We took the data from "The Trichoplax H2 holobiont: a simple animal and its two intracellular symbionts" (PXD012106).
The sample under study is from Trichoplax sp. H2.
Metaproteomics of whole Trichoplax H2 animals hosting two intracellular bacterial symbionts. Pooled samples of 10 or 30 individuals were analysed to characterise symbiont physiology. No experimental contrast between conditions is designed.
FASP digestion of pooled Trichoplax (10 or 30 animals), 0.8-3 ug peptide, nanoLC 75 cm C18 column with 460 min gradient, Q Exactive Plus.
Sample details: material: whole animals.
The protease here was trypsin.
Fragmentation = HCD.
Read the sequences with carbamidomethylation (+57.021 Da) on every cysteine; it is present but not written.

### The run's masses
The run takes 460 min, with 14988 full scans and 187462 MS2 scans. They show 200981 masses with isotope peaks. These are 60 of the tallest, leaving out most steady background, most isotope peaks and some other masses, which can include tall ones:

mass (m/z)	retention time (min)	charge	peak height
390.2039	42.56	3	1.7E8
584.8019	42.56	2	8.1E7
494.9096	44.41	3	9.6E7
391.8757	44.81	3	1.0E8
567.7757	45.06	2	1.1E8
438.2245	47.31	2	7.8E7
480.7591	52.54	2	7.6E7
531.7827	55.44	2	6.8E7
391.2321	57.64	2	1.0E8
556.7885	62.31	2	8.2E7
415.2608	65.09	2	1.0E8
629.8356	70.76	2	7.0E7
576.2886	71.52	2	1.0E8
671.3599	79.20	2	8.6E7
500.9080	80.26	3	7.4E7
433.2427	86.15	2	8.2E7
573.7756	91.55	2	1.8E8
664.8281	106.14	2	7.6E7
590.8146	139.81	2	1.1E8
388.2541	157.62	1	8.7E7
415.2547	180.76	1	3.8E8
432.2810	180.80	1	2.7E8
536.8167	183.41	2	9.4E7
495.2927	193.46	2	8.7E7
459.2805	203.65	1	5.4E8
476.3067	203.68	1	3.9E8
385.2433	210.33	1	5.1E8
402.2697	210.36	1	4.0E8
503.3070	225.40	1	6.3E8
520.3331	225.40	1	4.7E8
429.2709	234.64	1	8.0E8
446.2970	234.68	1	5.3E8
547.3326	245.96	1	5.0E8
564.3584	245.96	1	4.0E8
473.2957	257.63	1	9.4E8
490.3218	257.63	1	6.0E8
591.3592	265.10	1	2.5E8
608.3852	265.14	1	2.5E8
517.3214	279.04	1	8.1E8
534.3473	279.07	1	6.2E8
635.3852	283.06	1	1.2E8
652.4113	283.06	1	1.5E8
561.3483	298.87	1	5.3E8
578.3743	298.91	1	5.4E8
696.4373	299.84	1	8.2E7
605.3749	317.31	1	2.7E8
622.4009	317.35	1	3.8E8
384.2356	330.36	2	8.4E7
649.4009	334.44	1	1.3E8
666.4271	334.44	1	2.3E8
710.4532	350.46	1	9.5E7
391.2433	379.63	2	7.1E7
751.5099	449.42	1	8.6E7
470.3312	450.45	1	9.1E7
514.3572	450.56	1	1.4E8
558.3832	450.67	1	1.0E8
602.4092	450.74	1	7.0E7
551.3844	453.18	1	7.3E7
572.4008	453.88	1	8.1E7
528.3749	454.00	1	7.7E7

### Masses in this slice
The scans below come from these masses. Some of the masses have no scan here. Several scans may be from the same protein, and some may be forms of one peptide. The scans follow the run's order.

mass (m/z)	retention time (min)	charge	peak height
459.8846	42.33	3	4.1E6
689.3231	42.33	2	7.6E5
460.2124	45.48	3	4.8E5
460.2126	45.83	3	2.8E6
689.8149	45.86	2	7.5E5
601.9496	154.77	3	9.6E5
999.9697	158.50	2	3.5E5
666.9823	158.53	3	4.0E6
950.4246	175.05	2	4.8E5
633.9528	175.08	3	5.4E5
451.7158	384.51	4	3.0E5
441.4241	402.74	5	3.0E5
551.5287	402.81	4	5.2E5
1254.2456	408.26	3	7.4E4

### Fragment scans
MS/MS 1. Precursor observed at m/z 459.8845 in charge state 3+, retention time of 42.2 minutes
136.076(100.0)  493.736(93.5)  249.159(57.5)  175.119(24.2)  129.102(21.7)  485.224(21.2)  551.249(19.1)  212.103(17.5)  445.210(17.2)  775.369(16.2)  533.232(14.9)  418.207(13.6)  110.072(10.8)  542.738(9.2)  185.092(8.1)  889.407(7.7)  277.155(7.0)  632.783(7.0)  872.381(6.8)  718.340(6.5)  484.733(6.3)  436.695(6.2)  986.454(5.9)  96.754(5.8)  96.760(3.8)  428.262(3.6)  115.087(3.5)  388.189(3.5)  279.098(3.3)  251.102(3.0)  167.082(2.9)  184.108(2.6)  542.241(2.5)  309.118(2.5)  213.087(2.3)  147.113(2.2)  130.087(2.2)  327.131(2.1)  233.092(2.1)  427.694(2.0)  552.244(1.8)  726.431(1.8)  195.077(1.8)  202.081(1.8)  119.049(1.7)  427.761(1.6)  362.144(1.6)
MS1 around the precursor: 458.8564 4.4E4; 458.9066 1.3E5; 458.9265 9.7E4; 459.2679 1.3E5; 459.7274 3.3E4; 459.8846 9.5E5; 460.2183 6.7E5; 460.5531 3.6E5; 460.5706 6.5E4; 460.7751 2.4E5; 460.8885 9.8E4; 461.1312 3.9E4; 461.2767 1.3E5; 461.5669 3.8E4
Interpreted peaks: 175.119: y1 | 418.207: y3 | 533.232: y4 | 718.340: y6 | 775.369: y7 | 388.189: y7²⁺ | 889.407: y8 | 445.210: y8²⁺ | 986.454: y9 | 493.736: y9²⁺ | 551.249: y10²⁺ | 632.783: y11²⁺ | 277.155: b2 | 872.381: y8-NH3 | 436.695: y8-NH3²⁺ | 484.733: y9-H2O²⁺ | 485.224: y9-NH3²⁺ | 542.241: y10-H2O²⁺ | 542.738: y10-NH3²⁺ | 249.159: a2 | 184.108: int. PN-CO | 185.092: int. DP-CO | 212.103: int. PN | 213.087: int. DP | 251.102: int. YD-CO | 279.098: int. YD | 327.131: int. DPN | 136.076: imm. Y
Ranking:
  LYDPNGGKDNER: 99%

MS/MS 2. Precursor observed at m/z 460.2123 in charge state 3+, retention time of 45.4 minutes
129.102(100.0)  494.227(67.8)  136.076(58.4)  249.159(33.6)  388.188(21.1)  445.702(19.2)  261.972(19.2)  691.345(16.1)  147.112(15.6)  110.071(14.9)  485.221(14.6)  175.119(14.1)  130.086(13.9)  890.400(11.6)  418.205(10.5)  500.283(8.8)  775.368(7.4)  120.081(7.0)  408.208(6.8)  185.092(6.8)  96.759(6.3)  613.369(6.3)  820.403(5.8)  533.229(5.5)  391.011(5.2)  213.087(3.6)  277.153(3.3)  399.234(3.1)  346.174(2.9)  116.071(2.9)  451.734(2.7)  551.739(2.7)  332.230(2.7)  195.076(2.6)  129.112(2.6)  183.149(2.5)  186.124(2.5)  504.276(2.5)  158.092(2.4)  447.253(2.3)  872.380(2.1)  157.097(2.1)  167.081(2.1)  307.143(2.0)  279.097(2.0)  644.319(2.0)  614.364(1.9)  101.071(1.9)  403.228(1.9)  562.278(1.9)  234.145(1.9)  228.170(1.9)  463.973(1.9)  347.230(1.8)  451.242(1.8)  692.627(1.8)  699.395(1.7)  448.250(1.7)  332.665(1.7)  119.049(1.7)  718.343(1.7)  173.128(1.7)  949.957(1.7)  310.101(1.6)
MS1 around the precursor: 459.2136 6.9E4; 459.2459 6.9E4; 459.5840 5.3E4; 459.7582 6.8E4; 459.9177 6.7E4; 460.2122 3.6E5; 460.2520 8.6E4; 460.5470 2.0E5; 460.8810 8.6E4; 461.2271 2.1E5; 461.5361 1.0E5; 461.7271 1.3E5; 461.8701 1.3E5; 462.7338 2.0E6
Relative to scan 1, this peptide measures about 0.98 Da heavier. The peaks in common include scan 1's b2, y1, y3, y4, y6, y7 and y7²⁺. Moved by the same mass, divided by the ion's charge: scan 1's y8 to 890.400, y8²⁺ to 445.702, y9²⁺ to 494.227, y10²⁺ to 551.739.
Interpreted peaks: 175.119: y1 | 418.205: y3 | 533.229: y4 | 718.343: y6 | 775.368: y7 | 388.188: y7²⁺ | 890.400: y8 | 445.702: y8²⁺ | 494.227: y9²⁺ | 551.739: y10²⁺ | 277.153: b2 | 158.092: y1-NH3 | 872.380: y8-H2O | 485.221: y9-H2O²⁺ | 249.159: a2 | 185.092: int. DP-CO | 186.124: int. GK | 213.087: int. DP | 279.097: int. YD | 129.112: imm. R | 136.076: imm. Y
Ranking:
  LYDPN(+0.98)GGKDNER: 99%

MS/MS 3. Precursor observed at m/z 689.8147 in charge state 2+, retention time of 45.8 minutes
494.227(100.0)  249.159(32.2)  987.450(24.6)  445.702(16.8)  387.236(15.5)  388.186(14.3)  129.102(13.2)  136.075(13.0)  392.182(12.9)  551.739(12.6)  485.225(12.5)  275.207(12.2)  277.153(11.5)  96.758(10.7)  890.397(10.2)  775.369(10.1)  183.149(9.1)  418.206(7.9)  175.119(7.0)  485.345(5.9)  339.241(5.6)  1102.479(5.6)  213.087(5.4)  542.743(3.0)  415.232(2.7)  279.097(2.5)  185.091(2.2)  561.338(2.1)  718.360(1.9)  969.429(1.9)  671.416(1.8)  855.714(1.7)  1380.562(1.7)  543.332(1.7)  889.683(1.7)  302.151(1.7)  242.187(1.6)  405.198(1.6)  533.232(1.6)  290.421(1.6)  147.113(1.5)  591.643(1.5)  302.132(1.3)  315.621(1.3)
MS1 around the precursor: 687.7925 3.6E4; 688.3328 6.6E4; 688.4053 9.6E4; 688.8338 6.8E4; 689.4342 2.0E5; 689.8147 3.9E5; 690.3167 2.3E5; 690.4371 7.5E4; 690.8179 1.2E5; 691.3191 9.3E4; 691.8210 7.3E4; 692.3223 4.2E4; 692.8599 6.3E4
The same neutral mass as scan 2, at another charge and at about the same time. Shared peaks include scan 2's y3, y4, y7, y7²⁺, y8, y8²⁺, y9²⁺ and y10²⁺.
Interpreted peaks: 175.119: y1 | 418.206: y3 | 533.232: y4 | 775.369: y7 | 388.186: y7²⁺ | 890.397: y8 | 445.702: y8²⁺ | 987.450: y9 | 494.227: y9²⁺ | 1102.479: y10 | 551.739: y10²⁺ | 277.153: b2 | 392.182: b3 | 969.429: y9-H2O | 485.225: y9-H2O²⁺ | 542.743: y10-H2O²⁺ | 249.159: a2 | 185.091: int. DP-CO | 213.087: int. DP | 279.097: int. YD | 136.075: imm. Y
Ranking:
  LYDPN(+0.98)GGKDNER: 99%

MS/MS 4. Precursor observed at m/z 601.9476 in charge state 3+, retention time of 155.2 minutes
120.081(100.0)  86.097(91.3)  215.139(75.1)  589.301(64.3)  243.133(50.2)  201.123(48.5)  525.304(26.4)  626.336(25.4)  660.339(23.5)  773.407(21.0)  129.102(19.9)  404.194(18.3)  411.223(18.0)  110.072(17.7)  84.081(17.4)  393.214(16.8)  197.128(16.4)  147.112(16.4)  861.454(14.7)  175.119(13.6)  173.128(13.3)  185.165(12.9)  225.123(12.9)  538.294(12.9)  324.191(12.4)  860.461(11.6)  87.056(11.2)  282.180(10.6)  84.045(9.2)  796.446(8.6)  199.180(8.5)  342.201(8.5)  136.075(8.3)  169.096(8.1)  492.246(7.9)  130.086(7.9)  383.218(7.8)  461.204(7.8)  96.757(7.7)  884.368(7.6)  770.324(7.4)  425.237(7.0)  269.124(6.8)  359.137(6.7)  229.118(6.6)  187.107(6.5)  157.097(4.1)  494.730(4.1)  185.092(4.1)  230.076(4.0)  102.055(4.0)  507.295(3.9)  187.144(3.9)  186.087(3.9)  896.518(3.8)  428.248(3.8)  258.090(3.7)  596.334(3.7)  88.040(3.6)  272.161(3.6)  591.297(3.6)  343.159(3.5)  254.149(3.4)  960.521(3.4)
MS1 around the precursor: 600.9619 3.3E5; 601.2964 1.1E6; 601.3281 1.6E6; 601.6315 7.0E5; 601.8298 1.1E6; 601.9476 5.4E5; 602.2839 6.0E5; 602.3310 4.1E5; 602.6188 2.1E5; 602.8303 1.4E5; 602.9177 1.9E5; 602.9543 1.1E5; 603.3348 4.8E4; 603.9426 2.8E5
Interpreted peaks: 175.119: y1 | 383.218: y3 | 626.336: y6 | 773.407: y7 | 770.324: b7 | 884.368: b8 | 343.159: int. IDN | 84.045: imm. E-H2O | 86.097: imm. L/I | 87.056: imm. N | 88.040: imm. D | 102.055: imm. E | 110.072: imm. H | 120.081: imm. F
Ranking:
  HETSSIDNFFSGVAHR: 90%
Probably co-isolated: EIVSLAPPTM(+15.99)K/2 at m/z 601.33, with 147.112: y1 | 243.133: b2 | 342.201: b3 | 492.246: y4 | 589.301: y5 | 660.339: y6

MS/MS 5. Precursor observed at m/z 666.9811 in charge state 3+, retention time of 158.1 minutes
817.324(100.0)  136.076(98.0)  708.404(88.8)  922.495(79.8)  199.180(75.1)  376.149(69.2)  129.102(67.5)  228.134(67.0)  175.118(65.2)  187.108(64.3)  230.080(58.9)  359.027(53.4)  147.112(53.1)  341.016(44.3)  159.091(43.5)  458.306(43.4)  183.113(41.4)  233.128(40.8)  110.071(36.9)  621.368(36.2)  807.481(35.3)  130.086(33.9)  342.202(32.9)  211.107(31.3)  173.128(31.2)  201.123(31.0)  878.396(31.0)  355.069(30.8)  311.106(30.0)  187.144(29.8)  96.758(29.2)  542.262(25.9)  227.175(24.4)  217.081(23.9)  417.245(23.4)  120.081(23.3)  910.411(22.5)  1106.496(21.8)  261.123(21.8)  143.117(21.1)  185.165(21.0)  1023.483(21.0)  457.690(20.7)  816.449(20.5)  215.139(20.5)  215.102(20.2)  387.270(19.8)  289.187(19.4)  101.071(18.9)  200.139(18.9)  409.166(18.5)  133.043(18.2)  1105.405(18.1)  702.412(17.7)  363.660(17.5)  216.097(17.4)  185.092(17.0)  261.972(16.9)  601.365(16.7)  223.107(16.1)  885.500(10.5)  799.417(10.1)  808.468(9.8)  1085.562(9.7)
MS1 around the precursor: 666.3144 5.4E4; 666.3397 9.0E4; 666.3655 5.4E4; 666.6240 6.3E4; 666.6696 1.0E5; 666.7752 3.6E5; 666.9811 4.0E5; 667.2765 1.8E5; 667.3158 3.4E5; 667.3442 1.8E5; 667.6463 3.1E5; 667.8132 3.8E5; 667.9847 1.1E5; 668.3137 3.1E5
Interpreted peaks: 175.118: y1 | 387.270: y3 | 458.306: y4 | 621.368: y5 | 708.404: y6 | 807.481: y7 | 922.495: y8 | 1085.562: y9 | 542.262: b5 | 817.324: b7 | 409.166: b7²⁺ | 457.690: b8²⁺ | 376.149: int. DPY | 133.043: imm. C(cam) | 136.076: imm. Y
Ranking:
  RPSSNCDPYDVSYAIVR: 99%

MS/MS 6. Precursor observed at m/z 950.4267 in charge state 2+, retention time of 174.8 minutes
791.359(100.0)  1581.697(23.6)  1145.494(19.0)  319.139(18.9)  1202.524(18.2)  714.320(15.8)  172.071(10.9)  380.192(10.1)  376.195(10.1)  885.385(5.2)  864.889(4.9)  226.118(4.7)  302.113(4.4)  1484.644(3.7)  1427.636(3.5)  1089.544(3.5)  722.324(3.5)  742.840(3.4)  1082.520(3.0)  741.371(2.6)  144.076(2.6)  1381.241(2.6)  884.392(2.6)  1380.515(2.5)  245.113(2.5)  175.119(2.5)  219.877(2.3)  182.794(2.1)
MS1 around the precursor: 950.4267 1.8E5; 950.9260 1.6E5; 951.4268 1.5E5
Interpreted peaks: 175.119: y1 | 376.195: y4 | 722.324: y7 | 885.385: y8 | 1145.494: y10 | 1202.524: y11 | 1427.636: y13 | 714.320: y13²⁺ | 1484.644: y14 | 742.840: y14²⁺ | 791.359: y15²⁺ | 864.889: y16²⁺ | 172.071: b2 | 319.139: b3 | 1581.697: b15 | 884.392: y17-H2O²⁺ | 302.113: b3-NH3 | 144.076: a2 | 226.118: int. PQ | 380.192: int. PGPQ
Ranking:
  NGFPGPQGPYYCSVGSGR: 99%

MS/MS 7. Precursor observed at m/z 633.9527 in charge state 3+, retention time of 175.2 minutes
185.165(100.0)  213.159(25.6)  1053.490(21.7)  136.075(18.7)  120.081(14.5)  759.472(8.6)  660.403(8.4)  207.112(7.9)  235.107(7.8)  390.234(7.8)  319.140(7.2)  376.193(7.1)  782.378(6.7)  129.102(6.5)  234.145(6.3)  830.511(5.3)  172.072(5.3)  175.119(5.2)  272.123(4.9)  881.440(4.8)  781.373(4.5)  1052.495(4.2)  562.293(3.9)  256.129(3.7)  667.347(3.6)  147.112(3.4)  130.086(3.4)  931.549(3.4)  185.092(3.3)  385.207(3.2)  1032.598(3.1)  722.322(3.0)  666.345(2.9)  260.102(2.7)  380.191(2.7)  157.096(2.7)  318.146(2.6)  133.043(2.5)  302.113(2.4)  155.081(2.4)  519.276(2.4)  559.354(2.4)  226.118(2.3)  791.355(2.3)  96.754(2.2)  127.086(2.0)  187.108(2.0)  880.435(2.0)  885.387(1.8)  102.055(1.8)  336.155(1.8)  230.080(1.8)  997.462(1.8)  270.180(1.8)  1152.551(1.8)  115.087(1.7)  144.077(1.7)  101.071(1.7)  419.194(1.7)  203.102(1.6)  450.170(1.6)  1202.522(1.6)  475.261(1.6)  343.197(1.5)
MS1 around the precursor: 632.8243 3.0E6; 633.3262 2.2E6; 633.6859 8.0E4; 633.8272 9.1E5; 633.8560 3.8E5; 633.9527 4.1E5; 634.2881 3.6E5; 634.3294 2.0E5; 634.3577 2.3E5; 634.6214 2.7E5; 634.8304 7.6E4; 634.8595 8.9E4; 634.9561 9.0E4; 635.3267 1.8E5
Same neutral mass as scan 6, in a different charge state and at about the same time. The peaks in common include scan 6's b2, b3, y1, y4, y7, y8, y11 and y15²⁺.
Interpreted peaks: 175.119: y1 | 376.193: y4 | 475.261: y5 | 562.293: y6 | 722.322: y7 | 885.387: y8 | 1202.522: y11 | 791.355: y15²⁺ | 172.072: b2 | 319.140: b3 | 302.113: b3-NH3 | 144.077: a2 | 318.146: int. GPY | 380.191: int. PGPQ | 101.071: imm. Q | 120.081: imm. F | 133.043: imm. C(cam) | 136.075: imm. Y
Ranking:
  NGFPGPQGPYYCSVGSGR: 99%
Probably co-isolated: LVGDVDFEGVSK/2 at m/z 632.82, with 147.112: y1 | 213.159: b2 | 234.145: y2 | 270.180: b3 | 385.207: b4 | 390.234: y4 | 519.276: y5 | 666.345: y6 | 781.373: y7 | 880.435: y8

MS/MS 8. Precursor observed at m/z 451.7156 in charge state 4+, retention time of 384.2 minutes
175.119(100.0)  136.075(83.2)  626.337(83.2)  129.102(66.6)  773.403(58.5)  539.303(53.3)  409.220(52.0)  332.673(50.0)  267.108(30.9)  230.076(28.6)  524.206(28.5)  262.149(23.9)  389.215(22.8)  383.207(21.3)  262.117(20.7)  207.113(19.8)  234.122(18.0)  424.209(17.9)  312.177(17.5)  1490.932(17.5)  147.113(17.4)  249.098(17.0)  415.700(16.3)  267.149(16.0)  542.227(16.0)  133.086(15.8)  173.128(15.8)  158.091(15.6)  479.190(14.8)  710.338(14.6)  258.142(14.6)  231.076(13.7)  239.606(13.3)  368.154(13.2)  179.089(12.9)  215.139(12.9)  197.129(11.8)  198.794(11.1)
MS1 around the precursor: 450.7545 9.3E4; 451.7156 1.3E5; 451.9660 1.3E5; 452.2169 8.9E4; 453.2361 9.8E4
The same neutral mass as scan 4, at another charge, but 229 min later. Shared peaks include that scan's y1, y6 and y7.
Interpreted peaks: 175.119: y1 | 312.177: y2 | 539.303: y5 | 626.337: y6 | 773.403: y7 | 267.108: b2 | 368.154: b3 | 158.091: y1-NH3 | 710.338: y13-NH3²⁺ | 249.098: b2-H2O | 524.206: b5-H2O | 230.076: int. DN | 234.122: int. NF-CO | 262.117: int. NF
Ranking:
  HETSSIDNFFSGVAHR: 99%

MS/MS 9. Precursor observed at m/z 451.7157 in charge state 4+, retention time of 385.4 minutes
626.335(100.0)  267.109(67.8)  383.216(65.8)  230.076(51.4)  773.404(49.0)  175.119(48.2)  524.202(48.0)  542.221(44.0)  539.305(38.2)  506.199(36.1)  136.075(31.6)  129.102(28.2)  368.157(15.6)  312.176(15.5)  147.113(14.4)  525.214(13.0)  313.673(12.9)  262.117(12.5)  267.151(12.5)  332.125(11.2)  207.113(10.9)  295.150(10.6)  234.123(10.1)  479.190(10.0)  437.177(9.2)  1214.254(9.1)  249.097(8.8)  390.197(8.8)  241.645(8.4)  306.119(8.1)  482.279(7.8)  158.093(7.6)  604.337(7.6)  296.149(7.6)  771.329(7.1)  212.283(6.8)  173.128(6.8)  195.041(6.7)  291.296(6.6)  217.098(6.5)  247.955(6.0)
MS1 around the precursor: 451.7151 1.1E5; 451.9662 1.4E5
Same precursor as scan 8. The peaks in common include scan 8's b2, b3, y1, y2, y5, y6 and y7.
Interpreted peaks: 175.119: y1 | 312.176: y2 | 383.216: y3 | 482.279: y4 | 241.645: y4²⁺ | 539.305: y5 | 626.335: y6 | 313.673: y6²⁺ | 773.404: y7 | 267.109: b2 | 368.157: b3 | 542.221: b5 | 158.093: y1-NH3 | 295.150: y2-NH3 | 249.097: b2-H2O | 437.177: b4-H2O | 230.076: int. DN | 234.123: int. NF-CO | 262.117: int. NF
Ranking:
  HETSSIDNFFSGVAHR: 99%

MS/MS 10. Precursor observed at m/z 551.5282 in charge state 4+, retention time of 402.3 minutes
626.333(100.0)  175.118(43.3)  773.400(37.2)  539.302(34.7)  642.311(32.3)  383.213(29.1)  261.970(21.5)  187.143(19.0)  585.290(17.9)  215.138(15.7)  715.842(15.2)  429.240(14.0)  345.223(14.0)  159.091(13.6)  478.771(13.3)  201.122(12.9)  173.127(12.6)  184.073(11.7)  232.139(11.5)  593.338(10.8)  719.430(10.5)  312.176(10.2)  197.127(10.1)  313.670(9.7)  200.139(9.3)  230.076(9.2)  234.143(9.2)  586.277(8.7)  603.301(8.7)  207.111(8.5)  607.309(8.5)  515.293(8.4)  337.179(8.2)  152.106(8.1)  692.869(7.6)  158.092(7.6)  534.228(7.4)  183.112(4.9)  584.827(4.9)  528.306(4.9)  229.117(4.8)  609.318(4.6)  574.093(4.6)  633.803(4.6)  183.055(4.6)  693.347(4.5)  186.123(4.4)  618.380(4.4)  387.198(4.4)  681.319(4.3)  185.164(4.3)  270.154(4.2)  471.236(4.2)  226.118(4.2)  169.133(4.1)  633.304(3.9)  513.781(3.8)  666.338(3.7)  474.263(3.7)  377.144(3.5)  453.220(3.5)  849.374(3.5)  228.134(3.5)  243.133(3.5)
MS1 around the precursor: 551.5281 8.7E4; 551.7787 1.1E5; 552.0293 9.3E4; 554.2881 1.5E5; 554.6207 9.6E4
Relative to scan 9, this peptide measures about 399.25 Da heavier. Recurring here: that scan's y1, y2, y3, y5, y6, y6²⁺ and y7.
Interpreted peaks: 175.118: y1 | 312.176: y2 | 383.213: y3 | 539.302: y5 | 270.154: y5²⁺ | 626.333: y6 | 313.670: y6²⁺ | 773.400: y7 | 215.138: b2 | 471.236: b9²⁺ | 585.290: b11²⁺ | 642.311: b12²⁺ | 715.842: b13²⁺ | 158.092: y1-NH3 | 197.127: b2-H2O | 633.304: b12-H2O²⁺ | 633.803: b12-NH3²⁺ | 187.143: a2 | 173.127: int. SI-CO | 183.112: int. SI-H2O | 186.123: int. GK | 201.122: int. SI | 228.134: int. GVA | 229.117: int. ID | 230.076: int. DN | 377.144: int. DNF
Ranking:
  LTGKHETSSIDNFFSGVAHR: 99%

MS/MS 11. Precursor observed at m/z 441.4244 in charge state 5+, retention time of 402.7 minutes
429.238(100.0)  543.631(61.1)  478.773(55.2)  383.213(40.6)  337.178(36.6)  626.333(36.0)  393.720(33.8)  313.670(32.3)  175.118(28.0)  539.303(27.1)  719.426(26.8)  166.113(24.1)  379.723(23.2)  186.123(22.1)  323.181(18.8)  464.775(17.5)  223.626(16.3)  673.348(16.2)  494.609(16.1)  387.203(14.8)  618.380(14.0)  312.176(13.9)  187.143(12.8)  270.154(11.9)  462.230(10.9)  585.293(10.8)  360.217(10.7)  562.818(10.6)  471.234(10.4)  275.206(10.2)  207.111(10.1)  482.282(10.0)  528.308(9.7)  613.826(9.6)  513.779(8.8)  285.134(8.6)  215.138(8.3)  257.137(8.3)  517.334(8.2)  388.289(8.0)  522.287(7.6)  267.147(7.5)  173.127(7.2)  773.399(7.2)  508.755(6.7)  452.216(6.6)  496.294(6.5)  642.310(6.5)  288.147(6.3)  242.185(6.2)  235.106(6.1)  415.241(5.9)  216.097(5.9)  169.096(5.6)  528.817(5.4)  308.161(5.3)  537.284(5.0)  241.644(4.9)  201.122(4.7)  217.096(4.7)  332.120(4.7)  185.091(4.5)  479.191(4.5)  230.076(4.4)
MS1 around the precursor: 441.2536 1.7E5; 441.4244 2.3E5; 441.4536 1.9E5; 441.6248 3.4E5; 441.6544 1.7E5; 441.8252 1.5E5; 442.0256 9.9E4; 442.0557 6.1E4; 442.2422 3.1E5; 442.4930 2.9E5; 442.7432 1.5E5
Same neutral mass as scan 10, at another charge and at about the same time. Recurring here: scan 10's y1, y2, y3, y5, y5²⁺, y6, y6²⁺ and y7.
Interpreted peaks: 175.118: y1 | 312.176: y2 | 383.213: y3 | 482.282: y4 | 241.644: y4²⁺ | 539.303: y5 | 270.154: y5²⁺ | 626.333: y6 | 313.670: y6²⁺ | 773.399: y7 | 387.203: y7²⁺ | 215.138: b2 | 471.234: b9²⁺ | 585.293: b11²⁺ | 642.310: b12²⁺ | 508.755: y9-H2O²⁺ | 462.230: b9-H2O²⁺ | 187.143: a2 | 323.181: int. GKH
Ranking:
  LTGKHETSSIDNFFSGVAHR: 99%
Probably co-isolated: LRHEHIAVVSQNVTTELKK/5 at m/z 441.25, with 275.206: y2 | 388.289: y3 | 517.334: y4 | 618.380: y5 | 673.348: b5 | 719.426: y6

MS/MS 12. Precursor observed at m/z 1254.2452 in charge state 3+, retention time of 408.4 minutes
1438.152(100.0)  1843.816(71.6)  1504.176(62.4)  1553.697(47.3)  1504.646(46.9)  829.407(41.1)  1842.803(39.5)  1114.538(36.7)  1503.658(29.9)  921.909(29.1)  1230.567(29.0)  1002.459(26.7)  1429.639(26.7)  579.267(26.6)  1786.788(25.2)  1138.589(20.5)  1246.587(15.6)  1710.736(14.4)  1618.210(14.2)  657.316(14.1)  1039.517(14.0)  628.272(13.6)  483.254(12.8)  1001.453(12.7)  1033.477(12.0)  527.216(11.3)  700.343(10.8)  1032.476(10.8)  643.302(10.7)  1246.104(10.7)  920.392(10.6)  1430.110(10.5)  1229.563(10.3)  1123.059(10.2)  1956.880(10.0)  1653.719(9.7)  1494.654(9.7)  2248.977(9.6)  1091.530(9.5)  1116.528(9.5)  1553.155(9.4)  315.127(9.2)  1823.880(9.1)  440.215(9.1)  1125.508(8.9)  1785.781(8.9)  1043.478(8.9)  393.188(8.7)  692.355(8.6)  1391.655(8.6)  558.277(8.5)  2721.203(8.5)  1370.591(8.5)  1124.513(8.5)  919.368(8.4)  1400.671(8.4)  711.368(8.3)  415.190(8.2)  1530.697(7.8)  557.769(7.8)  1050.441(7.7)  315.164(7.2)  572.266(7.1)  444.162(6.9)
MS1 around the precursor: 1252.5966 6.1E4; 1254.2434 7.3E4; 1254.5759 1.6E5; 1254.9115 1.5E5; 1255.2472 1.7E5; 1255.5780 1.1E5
Interpreted peaks: 393.188: y3 | 579.267: y4 | 692.355: y5 | 829.407: y6 | 1001.453: y8 | 1114.538: y9 | 557.769: y9²⁺ | 1229.563: y10 | 700.343: y12²⁺ | 1785.781: y15 | 1842.803: y16 | 921.909: y16²⁺ | 657.316: b7 | 1033.477: y18-H2O²⁺ | 1494.654: y25-NH3²⁺ | 440.215: b5-NH3 | 315.127: int. NAE | 628.272: int. PSQWE | 1843.816: y16 isotope
Ranking:
  IAGTNAEVMPSQWEYQIGPCEGIDIGDHLWMSR: 90%

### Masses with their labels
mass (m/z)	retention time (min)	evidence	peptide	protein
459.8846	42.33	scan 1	LYDPNGGKDNER	Glutamine synthetase (B3RP27)
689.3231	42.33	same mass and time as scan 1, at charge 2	LYDPNGGKDNER	Glutamine synthetase (B3RP27)
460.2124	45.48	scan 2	LYDPN(+0.98)GGKDNER	Glutamine synthetase (B3RP27)
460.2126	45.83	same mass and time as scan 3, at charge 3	LYDPN(+0.98)GGKDNER	Glutamine synthetase (B3RP27)
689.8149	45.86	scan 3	LYDPN(+0.98)GGKDNER	Glutamine synthetase (B3RP27)
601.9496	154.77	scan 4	HETSSIDNFFSGVAHR	Glutamine synthetase (B3RP27)
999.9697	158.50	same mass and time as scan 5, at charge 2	RPSSNCDPYDVSYAIVR	Glutamine synthetase (B3RP27)
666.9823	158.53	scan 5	RPSSNCDPYDVSYAIVR	Glutamine synthetase (B3RP27)
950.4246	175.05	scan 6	NGFPGPQGPYYCSVGSGR	Glutamine synthetase (B3RP27)
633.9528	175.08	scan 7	NGFPGPQGPYYCSVGSGR	Glutamine synthetase (B3RP27)
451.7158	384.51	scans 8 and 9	HETSSIDNFFSGVAHR	Glutamine synthetase (B3RP27)
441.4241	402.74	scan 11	LTGKHETSSIDNFFSGVAHR	Glutamine synthetase (B3RP27)
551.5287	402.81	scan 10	LTGKHETSSIDNFFSGVAHR	Glutamine synthetase (B3RP27)
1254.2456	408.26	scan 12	IAGTNAEVMPSQWEYQIGPCEGIDIGDHLWMSR	Glutamine synthetase (B3RP27)

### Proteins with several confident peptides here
- Scans 1, 2, 3, 4, 5, 6, 7, 8, 9, 10, 11 and 12: 6 peptides of Glutamine synthetase (TRIADDRAFT_49883, B3RP27, Trichoplax adhaerens). These scans cover residues 134-151, 172-204, 269-280, 282-301 and 323-339 of its 349 residues.